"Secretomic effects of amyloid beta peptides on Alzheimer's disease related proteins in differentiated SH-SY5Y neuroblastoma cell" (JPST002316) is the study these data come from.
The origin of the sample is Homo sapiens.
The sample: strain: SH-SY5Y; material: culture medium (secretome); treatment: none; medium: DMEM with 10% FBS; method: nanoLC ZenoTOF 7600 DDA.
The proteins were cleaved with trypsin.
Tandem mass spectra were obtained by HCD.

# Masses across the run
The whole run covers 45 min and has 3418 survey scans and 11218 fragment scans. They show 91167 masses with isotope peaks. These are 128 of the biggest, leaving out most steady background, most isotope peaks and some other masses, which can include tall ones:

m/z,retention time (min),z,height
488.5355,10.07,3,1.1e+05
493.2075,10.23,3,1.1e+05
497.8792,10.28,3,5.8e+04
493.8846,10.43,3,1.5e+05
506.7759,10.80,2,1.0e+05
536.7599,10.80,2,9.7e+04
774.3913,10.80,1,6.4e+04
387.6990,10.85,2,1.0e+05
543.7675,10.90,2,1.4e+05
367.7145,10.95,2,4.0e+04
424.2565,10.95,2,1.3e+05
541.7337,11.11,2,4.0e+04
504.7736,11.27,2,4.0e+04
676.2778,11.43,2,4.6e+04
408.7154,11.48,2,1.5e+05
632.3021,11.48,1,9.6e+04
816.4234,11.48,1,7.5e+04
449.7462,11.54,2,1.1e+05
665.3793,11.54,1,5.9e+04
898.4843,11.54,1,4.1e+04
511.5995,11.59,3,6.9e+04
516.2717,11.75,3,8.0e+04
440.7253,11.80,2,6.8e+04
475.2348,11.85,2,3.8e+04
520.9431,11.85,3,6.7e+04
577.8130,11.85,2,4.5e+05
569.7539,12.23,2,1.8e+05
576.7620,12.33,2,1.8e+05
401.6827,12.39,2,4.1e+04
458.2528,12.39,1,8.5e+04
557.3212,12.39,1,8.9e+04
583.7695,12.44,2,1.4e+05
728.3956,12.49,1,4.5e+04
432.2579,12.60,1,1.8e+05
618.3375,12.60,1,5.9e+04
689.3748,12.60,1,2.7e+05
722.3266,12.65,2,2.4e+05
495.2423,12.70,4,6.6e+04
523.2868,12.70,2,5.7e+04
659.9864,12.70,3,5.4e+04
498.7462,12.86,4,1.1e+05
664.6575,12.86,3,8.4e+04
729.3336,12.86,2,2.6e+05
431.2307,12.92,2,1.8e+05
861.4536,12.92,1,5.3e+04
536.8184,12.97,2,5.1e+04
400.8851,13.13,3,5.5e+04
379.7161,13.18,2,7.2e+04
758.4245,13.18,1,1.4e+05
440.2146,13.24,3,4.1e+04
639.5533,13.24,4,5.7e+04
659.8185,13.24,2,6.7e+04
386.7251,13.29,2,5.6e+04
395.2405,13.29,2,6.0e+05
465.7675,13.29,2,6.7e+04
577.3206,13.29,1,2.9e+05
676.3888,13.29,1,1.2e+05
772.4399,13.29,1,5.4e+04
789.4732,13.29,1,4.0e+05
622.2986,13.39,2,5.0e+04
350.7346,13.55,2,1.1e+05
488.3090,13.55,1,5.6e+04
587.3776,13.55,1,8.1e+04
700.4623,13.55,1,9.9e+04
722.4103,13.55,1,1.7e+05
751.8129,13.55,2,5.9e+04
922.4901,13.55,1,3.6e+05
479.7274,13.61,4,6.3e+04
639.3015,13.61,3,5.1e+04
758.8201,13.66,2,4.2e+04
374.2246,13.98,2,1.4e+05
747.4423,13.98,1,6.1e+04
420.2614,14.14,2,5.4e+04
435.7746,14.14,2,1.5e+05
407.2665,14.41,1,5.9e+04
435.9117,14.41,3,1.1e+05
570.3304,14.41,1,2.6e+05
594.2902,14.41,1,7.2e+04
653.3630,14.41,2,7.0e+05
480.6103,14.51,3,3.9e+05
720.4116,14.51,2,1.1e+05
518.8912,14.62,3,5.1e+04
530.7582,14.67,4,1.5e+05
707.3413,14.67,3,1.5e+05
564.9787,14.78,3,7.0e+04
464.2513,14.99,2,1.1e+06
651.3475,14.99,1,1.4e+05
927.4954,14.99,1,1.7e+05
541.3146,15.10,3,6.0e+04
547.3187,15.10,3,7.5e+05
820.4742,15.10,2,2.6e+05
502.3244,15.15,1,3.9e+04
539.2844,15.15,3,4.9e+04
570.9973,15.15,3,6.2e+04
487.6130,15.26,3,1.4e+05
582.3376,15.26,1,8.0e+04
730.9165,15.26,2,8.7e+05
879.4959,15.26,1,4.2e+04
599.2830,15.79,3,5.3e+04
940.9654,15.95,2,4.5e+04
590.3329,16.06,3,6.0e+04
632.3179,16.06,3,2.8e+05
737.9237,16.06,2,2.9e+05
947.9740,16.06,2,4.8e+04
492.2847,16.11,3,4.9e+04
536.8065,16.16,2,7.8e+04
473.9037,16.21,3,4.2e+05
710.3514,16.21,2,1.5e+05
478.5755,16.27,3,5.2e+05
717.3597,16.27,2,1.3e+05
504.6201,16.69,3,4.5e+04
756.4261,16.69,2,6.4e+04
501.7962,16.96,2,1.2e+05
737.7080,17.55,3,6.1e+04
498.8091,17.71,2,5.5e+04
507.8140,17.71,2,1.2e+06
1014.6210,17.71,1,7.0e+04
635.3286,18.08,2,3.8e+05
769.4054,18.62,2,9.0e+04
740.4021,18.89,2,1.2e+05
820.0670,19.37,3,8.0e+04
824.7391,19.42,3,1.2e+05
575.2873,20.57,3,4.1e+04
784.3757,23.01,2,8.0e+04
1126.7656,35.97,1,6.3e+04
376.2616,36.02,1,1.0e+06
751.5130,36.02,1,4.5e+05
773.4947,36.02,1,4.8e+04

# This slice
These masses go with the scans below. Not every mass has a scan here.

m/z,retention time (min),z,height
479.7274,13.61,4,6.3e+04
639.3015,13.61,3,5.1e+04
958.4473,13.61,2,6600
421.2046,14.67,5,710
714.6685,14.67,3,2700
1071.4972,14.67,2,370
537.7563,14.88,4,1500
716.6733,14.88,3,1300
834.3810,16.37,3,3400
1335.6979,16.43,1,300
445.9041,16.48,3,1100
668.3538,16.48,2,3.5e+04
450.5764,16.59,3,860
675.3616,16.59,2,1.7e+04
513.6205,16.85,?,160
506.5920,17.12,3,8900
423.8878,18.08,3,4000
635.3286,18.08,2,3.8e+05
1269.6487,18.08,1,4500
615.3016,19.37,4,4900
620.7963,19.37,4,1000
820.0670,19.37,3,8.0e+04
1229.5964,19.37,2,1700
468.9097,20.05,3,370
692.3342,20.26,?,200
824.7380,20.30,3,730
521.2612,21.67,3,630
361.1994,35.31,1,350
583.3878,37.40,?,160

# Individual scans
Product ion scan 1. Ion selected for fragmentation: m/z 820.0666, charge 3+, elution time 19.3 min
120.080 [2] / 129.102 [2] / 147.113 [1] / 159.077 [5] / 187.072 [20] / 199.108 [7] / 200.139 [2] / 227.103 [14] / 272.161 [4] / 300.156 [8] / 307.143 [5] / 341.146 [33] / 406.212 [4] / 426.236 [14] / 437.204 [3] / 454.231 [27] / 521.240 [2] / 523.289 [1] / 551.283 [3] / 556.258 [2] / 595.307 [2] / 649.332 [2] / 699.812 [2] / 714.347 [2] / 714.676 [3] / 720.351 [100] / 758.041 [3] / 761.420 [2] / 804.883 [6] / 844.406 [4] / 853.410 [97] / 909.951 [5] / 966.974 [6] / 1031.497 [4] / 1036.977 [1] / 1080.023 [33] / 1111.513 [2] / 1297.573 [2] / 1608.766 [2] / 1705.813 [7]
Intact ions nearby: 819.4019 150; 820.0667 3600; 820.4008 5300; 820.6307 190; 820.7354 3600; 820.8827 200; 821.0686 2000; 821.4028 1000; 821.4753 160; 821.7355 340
Peak labels: 120.080 is immonium F | 129.102 is y1-H2O | 147.113 is y1 | 159.077 is a2 | 187.072 is b2 | 199.108 is internal PE-CO | 227.103 is internal PE | 272.161 is a3 | 300.156 is b3 | 307.143 is y2 | 341.146 is internal PEN | 406.212 is y3 | 454.231 is internal IPEN | 521.240 is y4 | 551.283 is internal PENLP | 556.258 is y9 2+ | 595.307 is internal PPLTAD | 649.332 is y5 | 699.812 is y12 2+ | 720.351 is y19 3+ | 758.041 is y20 3+ | 804.883 is y14 2+ | 844.406 is y15-H2O 2+ | 853.410 is y15 2+ | 909.951 is y16 2+ | 966.974 is y17 2+ | 1031.497 is y18 2+ | 1080.023 is y19 2+ | 1111.513 is y9 | 1297.573 is y11 | 1608.766 is y14 | 1705.813 is y15
Ranking:
  DAIPENLPPLTADFAEDKDVC[Carbamidomethyl]K (99%)

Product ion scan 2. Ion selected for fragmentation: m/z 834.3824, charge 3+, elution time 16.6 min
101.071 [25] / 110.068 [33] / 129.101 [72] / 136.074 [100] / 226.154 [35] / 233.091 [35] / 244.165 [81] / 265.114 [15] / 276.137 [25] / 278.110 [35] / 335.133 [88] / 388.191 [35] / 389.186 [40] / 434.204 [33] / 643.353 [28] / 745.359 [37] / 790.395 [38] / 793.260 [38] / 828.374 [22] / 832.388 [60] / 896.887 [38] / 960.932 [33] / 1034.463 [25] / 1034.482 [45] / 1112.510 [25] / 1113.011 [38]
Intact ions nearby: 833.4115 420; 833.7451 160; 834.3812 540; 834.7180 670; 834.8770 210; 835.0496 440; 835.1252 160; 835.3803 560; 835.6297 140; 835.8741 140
Peak labels: 101.071 is immonium Q | 129.101 is y1-H2O | 136.074 is immonium Y | 226.154 is y2-H2O | 244.165 is y2 | 278.110 is b2 | 335.133 is b3 | 434.204 is b4 | 745.359 is y13 2+ | 828.374 is prec-H2O 3+ | 832.388 is y14 2+ | 960.932 is y16 2+ | 1034.463 is y17 2+ | 1112.510 is y19 2+ | 1113.011 is y19 2+ M+1
Ranking:
  YNGVFQEC[Propionamide]C[Carbamidomethyl]QAEDKGAC[Carbamidomethyl]LLPK (40%)

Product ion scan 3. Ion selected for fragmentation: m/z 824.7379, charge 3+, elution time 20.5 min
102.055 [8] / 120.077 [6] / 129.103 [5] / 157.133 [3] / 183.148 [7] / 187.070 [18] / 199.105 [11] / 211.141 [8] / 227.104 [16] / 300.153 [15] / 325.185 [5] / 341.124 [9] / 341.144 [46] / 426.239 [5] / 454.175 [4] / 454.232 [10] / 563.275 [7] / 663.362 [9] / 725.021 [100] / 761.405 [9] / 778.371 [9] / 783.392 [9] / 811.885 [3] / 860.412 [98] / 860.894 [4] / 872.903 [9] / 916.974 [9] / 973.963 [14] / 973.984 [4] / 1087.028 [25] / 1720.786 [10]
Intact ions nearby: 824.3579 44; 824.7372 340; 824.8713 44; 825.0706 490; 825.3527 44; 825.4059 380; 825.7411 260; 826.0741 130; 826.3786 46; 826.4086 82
Peak labels: 102.055 is immonium E | 129.103 is y1-H2O | 187.070 is b2 | 300.153 is b3 | 325.185 is internal NLP | 341.144 is internal PEN | 454.232 is internal IPEN | 563.275 is y9 2+ | 663.362 is y5 | 725.021 is y19 3+ | 778.371 is y6 | 811.885 is y14 2+ | 860.412 is y15 2+ | 916.974 is y16 2+ | 973.984 is y17 2+ | 1087.028 is y19 2+
Ranking:
  DAIPENLPPLTADFAEDKD[Methyl]VC[Carbamidomethyl]K (15%)
  DAIPENLPPLTADFAED[Methyl]KDVC[Carbamidomethyl]K (15%)
  DAIPENLPPLTADFAEDK[Methyl]DVC[Carbamidomethyl]K (5%)
The site of the modification is ambiguous.

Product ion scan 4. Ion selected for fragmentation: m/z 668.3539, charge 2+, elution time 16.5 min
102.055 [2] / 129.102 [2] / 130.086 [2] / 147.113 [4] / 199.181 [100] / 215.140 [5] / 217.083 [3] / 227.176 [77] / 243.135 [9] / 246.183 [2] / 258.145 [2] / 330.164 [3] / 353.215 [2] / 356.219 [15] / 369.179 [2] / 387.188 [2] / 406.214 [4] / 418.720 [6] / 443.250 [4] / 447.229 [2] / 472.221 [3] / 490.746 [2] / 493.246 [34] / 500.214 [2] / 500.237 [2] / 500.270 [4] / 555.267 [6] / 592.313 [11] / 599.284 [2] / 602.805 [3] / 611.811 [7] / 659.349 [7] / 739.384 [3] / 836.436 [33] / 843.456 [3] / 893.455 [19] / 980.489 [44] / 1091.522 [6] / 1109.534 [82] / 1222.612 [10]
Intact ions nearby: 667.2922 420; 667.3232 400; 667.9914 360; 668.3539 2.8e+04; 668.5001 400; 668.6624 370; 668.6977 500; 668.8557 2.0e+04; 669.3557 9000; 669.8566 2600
Peak labels: 102.055 is immonium E | 129.102 is y1-H2O | 130.086 is y1-NH3 | 147.113 is y1 | 199.181 is a2 | 215.140 is internal LE-CO | 217.083 is internal ES | 227.176 is b2 | 243.135 is internal LE | 246.183 is y2 | 330.164 is internal LES | 356.219 is b3 | 387.188 is internal LESG | 406.214 is y3 | 418.720 is y7 2+ | 443.250 is b4 | 447.229 is y8 2+ | 490.746 is y9 2+ | 493.246 is y4 | 500.270 is b5 | 555.267 is y10 2+ | 592.313 is y5 | 602.805 is y11-H2O 2+ | 611.811 is y11 2+ | 659.349 is prec-H2O 2+ | 739.384 is y6 | 836.436 is y7 | 843.456 is b8 | 893.455 is y8 | 980.489 is y9 | 1091.522 is y10-H2O | 1109.534 is y10 | 1222.612 is y11
Ranking:
  ILESGPFVSC[Carbamidomethyl]VK (99%)

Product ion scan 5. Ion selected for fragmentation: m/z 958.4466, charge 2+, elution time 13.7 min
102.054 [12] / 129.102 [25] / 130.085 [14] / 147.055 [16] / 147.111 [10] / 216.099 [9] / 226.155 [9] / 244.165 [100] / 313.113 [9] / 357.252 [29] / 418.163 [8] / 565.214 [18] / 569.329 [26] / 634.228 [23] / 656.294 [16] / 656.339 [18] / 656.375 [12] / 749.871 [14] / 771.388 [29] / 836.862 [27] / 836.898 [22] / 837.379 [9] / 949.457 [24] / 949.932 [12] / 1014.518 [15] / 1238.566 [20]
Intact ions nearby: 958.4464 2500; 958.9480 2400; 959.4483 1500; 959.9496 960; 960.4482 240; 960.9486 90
Peak labels: 102.054 is immonium E | 129.102 is y1-H2O | 130.085 is y1-NH3 | 147.111 is y1 | 216.099 is a2 | 226.155 is y2-H2O | 244.165 is y2 | 357.252 is y3 | 565.214 is b4 | 569.329 is y5 | 749.871 is y13 2+ | 771.388 is y7 | 836.862 is b14 2+ | 836.898 is y14 2+ | 949.457 is prec-H2O 2+ | 949.932 is prec-NH3 2+ | 1014.518 is y9
Ranking:
  NEC[Propionamide]FLSHKDDSPDLPK (85%)

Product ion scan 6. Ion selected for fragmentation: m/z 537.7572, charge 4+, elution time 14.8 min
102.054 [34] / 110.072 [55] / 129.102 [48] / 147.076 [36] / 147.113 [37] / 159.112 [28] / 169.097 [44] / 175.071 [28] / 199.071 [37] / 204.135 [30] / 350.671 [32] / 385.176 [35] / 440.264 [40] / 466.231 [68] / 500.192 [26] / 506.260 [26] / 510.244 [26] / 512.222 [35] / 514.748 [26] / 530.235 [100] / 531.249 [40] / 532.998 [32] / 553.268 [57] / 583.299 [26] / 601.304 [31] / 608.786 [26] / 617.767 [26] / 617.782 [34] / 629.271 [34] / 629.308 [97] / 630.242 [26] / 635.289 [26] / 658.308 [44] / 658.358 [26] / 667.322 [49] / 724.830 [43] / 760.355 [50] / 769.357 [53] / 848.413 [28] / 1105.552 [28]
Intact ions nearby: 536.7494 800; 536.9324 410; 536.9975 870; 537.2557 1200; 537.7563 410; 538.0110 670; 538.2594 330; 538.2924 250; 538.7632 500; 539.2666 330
Peak labels: 102.054 is immonium E | 110.072 is immonium H | 129.102 is y1-H2O | 147.076 is internal SS-CO | 147.113 is y1 | 175.071 is internal SS | 204.135 is y2 | 350.671 is b7 2+ | 440.264 is y4 | 466.231 is y9 2+ | 512.222 is b5-H2O | 530.235 is b5 | 553.268 is y11 2+ | 601.304 is a6 | 608.786 is y12-H2O 2+ | 617.782 is y12 2+ | 629.308 is b6 | 658.308 is y13-H2O 2+ | 658.358 is y6 | 667.322 is y13 2+ | 724.830 is y14 2+ | 760.355 is y15 2+
Ranking:
  HTFSGVAS[Formyl]VESSSGEAFHVGK (85%)

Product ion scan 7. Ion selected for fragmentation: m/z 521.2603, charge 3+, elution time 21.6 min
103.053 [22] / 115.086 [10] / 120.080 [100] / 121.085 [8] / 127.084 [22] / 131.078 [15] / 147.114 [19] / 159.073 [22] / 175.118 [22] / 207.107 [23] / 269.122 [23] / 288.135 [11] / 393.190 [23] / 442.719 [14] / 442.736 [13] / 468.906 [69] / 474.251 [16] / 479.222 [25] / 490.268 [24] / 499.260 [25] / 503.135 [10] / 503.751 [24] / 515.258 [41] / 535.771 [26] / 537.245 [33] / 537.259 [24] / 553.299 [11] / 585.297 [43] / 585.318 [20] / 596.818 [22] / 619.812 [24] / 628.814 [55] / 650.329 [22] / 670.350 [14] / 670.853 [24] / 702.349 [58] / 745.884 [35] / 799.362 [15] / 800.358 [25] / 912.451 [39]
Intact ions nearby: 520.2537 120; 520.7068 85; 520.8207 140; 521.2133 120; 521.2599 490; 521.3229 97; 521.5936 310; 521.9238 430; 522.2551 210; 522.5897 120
Peak labels: 120.080 is immonium F | 175.118 is y1 | 269.122 is y5 2+ | 288.135 is b3-H2O | 393.190 is y3 | 479.222 is y9 2+ | 515.258 is prec-H2O 3+ | 535.771 is y10 2+ | 537.245 is y5 | 553.299 is y11-CH4SO 2+ | 585.297 is y11 2+ | 596.818 is y12-CH4SO 2+ | 619.812 is y12-H2O 2+ | 628.814 is y12 2+ | 650.329 is y6 | 670.350 is y13-CH4SO 2+ | 702.349 is y13 2+ | 799.362 is b8 | 912.451 is b9
Ranking:
  ASFSVLGDILGSAM[Oxidation]R and a sodium ion in place of a proton (+21.982 Da), position not fixed by the fragments (90%)

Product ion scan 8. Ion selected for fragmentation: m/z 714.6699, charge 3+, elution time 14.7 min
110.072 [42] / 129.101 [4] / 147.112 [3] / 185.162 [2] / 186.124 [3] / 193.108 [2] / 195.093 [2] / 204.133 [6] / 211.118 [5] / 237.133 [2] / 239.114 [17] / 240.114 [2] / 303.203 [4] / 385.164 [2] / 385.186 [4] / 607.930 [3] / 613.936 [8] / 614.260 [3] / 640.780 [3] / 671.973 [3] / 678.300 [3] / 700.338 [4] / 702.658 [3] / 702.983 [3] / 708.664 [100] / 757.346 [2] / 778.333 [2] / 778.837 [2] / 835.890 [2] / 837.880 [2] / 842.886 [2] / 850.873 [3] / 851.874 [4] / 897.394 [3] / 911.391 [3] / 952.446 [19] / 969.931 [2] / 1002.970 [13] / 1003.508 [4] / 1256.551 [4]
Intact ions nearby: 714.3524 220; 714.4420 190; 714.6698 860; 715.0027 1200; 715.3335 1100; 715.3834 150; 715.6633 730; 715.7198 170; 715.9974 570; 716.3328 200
Against scan 6, this peptide measures about 6.01 Da lighter. The peaks in common include that scan's y1 and y2. Moved by the same mass, divided by the ion's charge: that scan's y15 2+ to 757.346.
Peak labels: 110.072 is immonium H | 129.101 is y1-H2O | 147.112 is y1 | 186.124 is y2-H2O | 204.133 is y2 | 211.118 is a2 | 237.133 is internal HV | 239.114 is b2 | 303.203 is y3 | 385.186 is b8-H2O 2+ | 640.780 is b13-H2O 2+ | 678.300 is b14 2+ | 700.338 is b7 | 708.664 is prec-H2O 3+ | 757.346 is y15 2+ | 778.333 is b16 2+ | 778.837 is b16 2+ M+1 | 851.874 is b17 2+ | 911.391 is b18-H2O 2+ | 952.446 is y19 2+ | 969.931 is b19 2+ | 1002.970 is y20 2+ | 1256.551 is y12
Ranking:
  HTFSGVASVESSSGEAFHVGK with a sodium ion in place of a proton (+21.982 Da) (unlocalised) (90%)

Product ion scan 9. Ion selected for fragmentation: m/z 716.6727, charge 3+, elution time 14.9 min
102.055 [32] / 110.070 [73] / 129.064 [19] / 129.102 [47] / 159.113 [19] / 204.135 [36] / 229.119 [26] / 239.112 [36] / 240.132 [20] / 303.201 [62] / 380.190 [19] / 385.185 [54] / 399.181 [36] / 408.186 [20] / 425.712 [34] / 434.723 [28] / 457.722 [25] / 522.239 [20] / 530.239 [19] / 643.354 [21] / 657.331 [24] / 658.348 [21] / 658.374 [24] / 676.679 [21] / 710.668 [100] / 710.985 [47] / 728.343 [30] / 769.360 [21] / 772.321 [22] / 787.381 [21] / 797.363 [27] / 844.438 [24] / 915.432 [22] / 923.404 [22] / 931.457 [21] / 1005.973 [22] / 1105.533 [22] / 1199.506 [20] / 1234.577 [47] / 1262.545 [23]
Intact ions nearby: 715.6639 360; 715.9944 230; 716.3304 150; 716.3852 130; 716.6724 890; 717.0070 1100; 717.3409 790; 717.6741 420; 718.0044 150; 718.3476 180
Peak labels: 102.055 is immonium E | 110.070 is immonium H | 129.102 is y1-H2O | 204.135 is y2 | 229.119 is internal VE | 239.112 is b2 | 303.201 is y3 | 399.181 is b8-H2O 2+ | 408.186 is b8 2+ | 457.722 is b9 2+ | 522.239 is b10 2+ | 658.374 is y6 | 710.668 is prec-H2O 3+ | 710.985 is prec-NH3 3+ | 728.343 is b7 | 772.321 is b16-H2O 2+ | 787.381 is y16-NH3 2+ | 797.363 is b8-H2O | 844.438 is y8 | 923.404 is b18 2+ | 931.457 is y9 | 1005.973 is y20 2+ | 1105.533 is y11 | 1234.577 is y12
Ranking:
  HTFS[Formyl]GVASVESSSGEAFHVGK (50%)
  HTFSGVAS[Formyl]VESSSGEAFHVGK (25%)
The site of the modification is ambiguous.

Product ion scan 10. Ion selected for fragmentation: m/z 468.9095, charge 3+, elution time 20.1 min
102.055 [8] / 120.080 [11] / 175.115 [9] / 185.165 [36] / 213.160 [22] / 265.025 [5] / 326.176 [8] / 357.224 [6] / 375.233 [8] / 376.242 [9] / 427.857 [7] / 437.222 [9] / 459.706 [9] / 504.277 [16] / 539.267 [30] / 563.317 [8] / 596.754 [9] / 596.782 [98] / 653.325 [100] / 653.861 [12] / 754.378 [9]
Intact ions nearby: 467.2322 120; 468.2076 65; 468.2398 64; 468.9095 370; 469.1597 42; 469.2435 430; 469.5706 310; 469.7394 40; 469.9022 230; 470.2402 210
Peak labels: 102.055 is immonium E | 120.080 is immonium F | 185.165 is a2 | 213.160 is b2 | 326.176 is y5 2+ | 357.224 is y3-H2O | 375.233 is y3 | 504.277 is y4 | 596.782 is y9 2+ | 653.325 is y10 2+ | 754.378 is b6
Ranking:
  VLDQYIFELSR with a sodium ion in place of a proton (+21.982 Da) (unlocalised) (90%)

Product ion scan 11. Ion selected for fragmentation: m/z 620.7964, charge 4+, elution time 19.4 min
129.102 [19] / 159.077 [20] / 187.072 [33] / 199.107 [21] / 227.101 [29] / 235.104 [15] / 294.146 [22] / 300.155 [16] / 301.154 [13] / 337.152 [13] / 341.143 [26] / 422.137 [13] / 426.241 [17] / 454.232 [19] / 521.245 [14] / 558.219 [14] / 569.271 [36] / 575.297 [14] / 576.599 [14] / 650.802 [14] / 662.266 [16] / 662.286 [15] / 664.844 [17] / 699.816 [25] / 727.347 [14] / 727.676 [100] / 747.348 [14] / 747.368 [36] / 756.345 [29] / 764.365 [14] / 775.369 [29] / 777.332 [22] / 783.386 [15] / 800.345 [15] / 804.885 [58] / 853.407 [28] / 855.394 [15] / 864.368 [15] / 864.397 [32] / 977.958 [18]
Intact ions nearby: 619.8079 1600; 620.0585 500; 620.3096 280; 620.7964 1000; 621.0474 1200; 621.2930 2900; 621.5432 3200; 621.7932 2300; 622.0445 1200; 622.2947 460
Peak labels: 129.102 is y1-H2O | 159.077 is a2 | 187.072 is b2 | 300.155 is b3 | 521.245 is y4 | 569.271 is y15 3+ | 662.286 is b6 | 699.816 is y12 2+ | 727.676 is y19 3+ | 747.348 is y6-NH3 | 747.368 is a7 | 756.345 is y13 2+ | 764.365 is y6 | 775.369 is b7 | 804.885 is y14 2+ | 853.407 is y15 2+ | 855.394 is b8-NH3
Ranking:
  DAIPENLPPLTADFAEDKDVC[Carbamidomethyl]K, carrying a sodium ion in place of a proton (+21.982 Da) at an undetermined site (40%)

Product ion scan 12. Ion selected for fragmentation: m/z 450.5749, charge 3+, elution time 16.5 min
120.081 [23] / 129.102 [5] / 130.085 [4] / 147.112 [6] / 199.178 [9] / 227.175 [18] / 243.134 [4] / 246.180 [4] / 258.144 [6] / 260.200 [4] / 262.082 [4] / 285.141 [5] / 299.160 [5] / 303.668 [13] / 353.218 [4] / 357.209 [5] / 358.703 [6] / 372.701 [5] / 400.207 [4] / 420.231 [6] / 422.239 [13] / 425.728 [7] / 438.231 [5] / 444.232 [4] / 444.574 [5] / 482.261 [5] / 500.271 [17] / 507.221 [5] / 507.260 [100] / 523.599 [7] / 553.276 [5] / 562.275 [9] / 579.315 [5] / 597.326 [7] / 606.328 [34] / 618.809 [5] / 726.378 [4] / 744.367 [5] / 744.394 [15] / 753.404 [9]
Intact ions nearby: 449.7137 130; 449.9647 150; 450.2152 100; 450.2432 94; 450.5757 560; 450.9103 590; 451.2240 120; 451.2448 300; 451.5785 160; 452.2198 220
Relative to scan 4, the neutral mass is about 14.01 Da heavier. Shared peaks include that scan's b2, b5, y1 and y2. Moved by the same mass, divided by the ion's charge: that scan's y3 to 420.231, y4 to 507.260, y5 to 606.328, y6 to 753.404, y7 2+ to 425.728.
Peak labels: 120.081 is immonium F | 129.102 is y1-H2O | 130.085 is y1-NH3 | 147.112 is y1 | 199.178 is a2 | 227.175 is b2 | 243.134 is internal LE | 246.180 is y2 | 303.668 is y5 2+ | 420.231 is y3 | 425.728 is y7 2+ | 444.574 is prec-H2O 3+ | 482.261 is b5-H2O | 500.271 is b5 | 507.260 is y4 | 553.276 is y10-H2O 2+ | 562.275 is y10 2+ | 579.315 is b6-H2O | 597.326 is b6 | 606.328 is y5 | 618.809 is y11 2+ | 726.378 is b7-H2O | 744.394 is b7 | 753.404 is y6
Ranking:
  ILESGPFVSC[Propionamide]VK (90%)

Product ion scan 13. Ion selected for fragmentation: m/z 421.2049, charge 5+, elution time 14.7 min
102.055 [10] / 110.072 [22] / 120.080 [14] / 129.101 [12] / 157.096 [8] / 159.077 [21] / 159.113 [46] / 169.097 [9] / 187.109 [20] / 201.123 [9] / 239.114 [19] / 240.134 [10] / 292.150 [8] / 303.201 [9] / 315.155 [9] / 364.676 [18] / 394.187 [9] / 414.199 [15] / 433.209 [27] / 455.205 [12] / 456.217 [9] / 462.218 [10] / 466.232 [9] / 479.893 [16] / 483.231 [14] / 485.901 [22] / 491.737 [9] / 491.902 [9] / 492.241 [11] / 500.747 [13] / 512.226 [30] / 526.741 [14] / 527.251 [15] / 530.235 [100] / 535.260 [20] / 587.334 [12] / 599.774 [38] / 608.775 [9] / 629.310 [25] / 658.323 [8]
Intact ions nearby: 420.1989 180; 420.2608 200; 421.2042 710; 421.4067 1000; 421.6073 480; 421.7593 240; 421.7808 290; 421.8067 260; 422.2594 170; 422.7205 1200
Peak labels: 102.055 is immonium E | 110.072 is immonium H | 120.080 is immonium F | 129.101 is y1-H2O | 157.096 is internal GV | 159.077 is internal AS | 187.109 is y2-NH3 | 239.114 is b2 | 303.201 is y3 | 315.155 is b6 2+ | 394.187 is b8 2+ | 414.199 is y8-NH3 2+ | 455.205 is b4-H2O | 466.232 is y9 2+ | 491.737 is y10-H2O 2+ | 491.902 is y15 3+ | 492.241 is y10-NH3 2+ | 500.747 is y10 2+ | 512.226 is b5-H2O | 530.235 is b5 | 535.260 is y11-H2O 2+ | 587.334 is y5 | 599.774 is y12-H2O 2+ | 608.775 is y12 2+ | 629.310 is b6 | 658.323 is y13 2+
Ranking:
  HTFSGVASVESS[Dehydrated]SGEAFHVGK (20%)
  HTFSGVASVE[Dehydrated]SSSGEAFHVGK (5%)
  HTFSGVASVES[Dehydrated]SSGEAFHVGK (5%)
The site of the modification is ambiguous.

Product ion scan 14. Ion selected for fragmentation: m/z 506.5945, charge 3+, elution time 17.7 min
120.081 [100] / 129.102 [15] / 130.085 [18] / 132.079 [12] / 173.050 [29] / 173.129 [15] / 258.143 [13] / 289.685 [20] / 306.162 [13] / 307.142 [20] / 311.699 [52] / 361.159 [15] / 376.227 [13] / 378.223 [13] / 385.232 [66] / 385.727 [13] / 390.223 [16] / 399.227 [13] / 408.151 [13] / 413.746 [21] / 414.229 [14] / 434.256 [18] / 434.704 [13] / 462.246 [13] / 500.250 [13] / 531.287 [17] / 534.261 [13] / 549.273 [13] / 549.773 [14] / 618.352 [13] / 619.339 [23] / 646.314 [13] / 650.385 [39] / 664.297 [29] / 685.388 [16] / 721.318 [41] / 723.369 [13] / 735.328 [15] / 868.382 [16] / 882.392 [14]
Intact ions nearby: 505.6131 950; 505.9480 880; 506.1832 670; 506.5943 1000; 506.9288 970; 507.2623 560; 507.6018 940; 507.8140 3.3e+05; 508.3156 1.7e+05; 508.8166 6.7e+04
Peak labels: no ion series assigned
Ranking: unassigned

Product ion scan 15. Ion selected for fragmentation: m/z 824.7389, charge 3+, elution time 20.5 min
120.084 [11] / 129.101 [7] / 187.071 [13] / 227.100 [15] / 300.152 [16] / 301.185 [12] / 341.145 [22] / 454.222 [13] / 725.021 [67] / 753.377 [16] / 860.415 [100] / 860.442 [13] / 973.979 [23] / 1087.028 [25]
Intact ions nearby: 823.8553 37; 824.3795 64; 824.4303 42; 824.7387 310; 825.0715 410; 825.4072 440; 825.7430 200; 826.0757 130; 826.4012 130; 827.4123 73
Peak labels: 129.101 is y1-H2O | 187.071 is b2 | 300.152 is b3 | 341.145 is internal PEN | 725.021 is y19 3+ | 753.377 is b7 | 860.415 is y15 2+ | 973.979 is y17 2+ | 1087.028 is y19 2+
Ranking:
  DAIPENLPPLTADFAEDKD[Methyl]VC[Carbamidomethyl]K (10%)
  DAIPENLPPLTADFAED[Methyl]KDVC[Carbamidomethyl]K (10%)
  DAIPENLPPLTADFAE[Methyl]DKDVC[Carbamidomethyl]K (10%)
  DAIPENLPPLTAD[Methyl]FAEDKDVC[Carbamidomethyl]K (10%)
The site of the modification is ambiguous.

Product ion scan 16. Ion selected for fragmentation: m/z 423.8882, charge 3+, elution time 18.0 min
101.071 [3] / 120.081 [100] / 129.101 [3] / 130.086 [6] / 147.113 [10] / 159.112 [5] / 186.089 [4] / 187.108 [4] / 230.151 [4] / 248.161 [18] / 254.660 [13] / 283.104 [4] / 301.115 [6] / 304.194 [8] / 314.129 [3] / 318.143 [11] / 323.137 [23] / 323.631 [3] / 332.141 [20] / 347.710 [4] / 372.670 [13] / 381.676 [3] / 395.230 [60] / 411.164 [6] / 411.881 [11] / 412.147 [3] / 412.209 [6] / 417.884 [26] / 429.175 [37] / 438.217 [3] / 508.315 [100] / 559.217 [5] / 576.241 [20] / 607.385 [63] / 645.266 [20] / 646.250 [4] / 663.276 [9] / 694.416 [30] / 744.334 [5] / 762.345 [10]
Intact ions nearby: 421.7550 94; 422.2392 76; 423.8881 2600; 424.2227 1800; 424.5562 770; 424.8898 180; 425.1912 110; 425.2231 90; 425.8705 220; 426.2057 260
Peak labels: 101.071 is a1 | 120.081 is immonium F | 129.101 is y1-H2O | 130.086 is y1-NH3 | 147.113 is y1 | 159.112 is internal SV-CO | 186.089 is internal GQ | 187.108 is internal SV | 230.151 is y2-H2O | 248.161 is y2 | 254.660 is y4 2+ | 283.104 is b3-H2O | 301.115 is b3 | 304.194 is y5 2+ | 347.710 is y6 2+ | 395.230 is y3 | 411.164 is b4-H2O | 412.147 is b4-NH3 | 417.884 is prec-H2O 3+ | 429.175 is b4 | 508.315 is y4 | 559.217 is b5-NH3 | 576.241 is b5 | 607.385 is y5 | 645.266 is b6-H2O | 646.250 is b6-NH3 | 663.276 is b6 | 694.416 is y6 | 744.334 is b7-H2O | 762.345 is b7
Ranking:
  QDGQFSVLFTK (99%)

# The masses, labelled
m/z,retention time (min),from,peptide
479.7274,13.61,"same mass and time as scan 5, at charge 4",NEC[Propionamide]FLSHKDDSPDLPK
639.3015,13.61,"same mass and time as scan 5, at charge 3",NEC[Propionamide]FLSHKDDSPDLPK
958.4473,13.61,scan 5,NEC[Propionamide]FLSHKDDSPDLPK
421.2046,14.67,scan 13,HTFSGVASVESS[Dehydrated]SGEAFHVGK (only a guess)
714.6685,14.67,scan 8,HTFSGVASVESSSGEAFHVGK with a sodium ion in place of a proton (+21.982 Da) (unlocalised)
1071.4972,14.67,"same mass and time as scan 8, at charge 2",HTFSGVASVESSSGEAFHVGK with a sodium ion in place of a proton (+21.982 Da) (unlocalised)
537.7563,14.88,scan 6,HTFSGVAS[Formyl]VESSSGEAFHVGK
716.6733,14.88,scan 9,HTFS[Formyl]GVASVESSSGEAFHVGK (only a guess)
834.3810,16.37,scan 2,YNGVFQEC[Propionamide]C[Carbamidomethyl]QAEDKGAC[Carbamidomethyl]LLPK (only a guess)
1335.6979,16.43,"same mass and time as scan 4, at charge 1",ILESGPFVSC[Carbamidomethyl]VK
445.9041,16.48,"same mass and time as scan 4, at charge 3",ILESGPFVSC[Carbamidomethyl]VK
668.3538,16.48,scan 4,ILESGPFVSC[Carbamidomethyl]VK
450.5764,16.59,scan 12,ILESGPFVSC[Propionamide]VK
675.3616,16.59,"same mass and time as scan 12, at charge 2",ILESGPFVSC[Propionamide]VK
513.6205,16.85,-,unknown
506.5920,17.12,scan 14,unknown
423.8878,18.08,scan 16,QDGQFSVLFTK
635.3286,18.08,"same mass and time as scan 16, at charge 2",QDGQFSVLFTK
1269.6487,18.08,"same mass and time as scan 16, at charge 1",QDGQFSVLFTK
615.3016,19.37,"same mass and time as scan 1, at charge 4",DAIPENLPPLTADFAEDKDVC[Carbamidomethyl]K
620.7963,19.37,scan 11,DAIPENLPPLTADFAEDKDVC[Carbamidomethyl]K with a sodium ion in place of a proton (+21.982 Da); the site is not settled (only a guess)
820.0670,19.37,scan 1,DAIPENLPPLTADFAEDKDVC[Carbamidomethyl]K
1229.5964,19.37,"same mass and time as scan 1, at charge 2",DAIPENLPPLTADFAEDKDVC[Carbamidomethyl]K
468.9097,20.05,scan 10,VLDQYIFELSR with a sodium ion in place of a proton (+21.982 Da) (unlocalised)
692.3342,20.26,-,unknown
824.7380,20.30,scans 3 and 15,DAIPENLPPLTADFAEDKD[Methyl]VC[Carbamidomethyl]K (only a guess)
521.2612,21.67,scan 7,"ASFSVLGDILGSAM[Oxidation]R, carrying a sodium ion in place of a proton (+21.982 Da) at an undetermined site"
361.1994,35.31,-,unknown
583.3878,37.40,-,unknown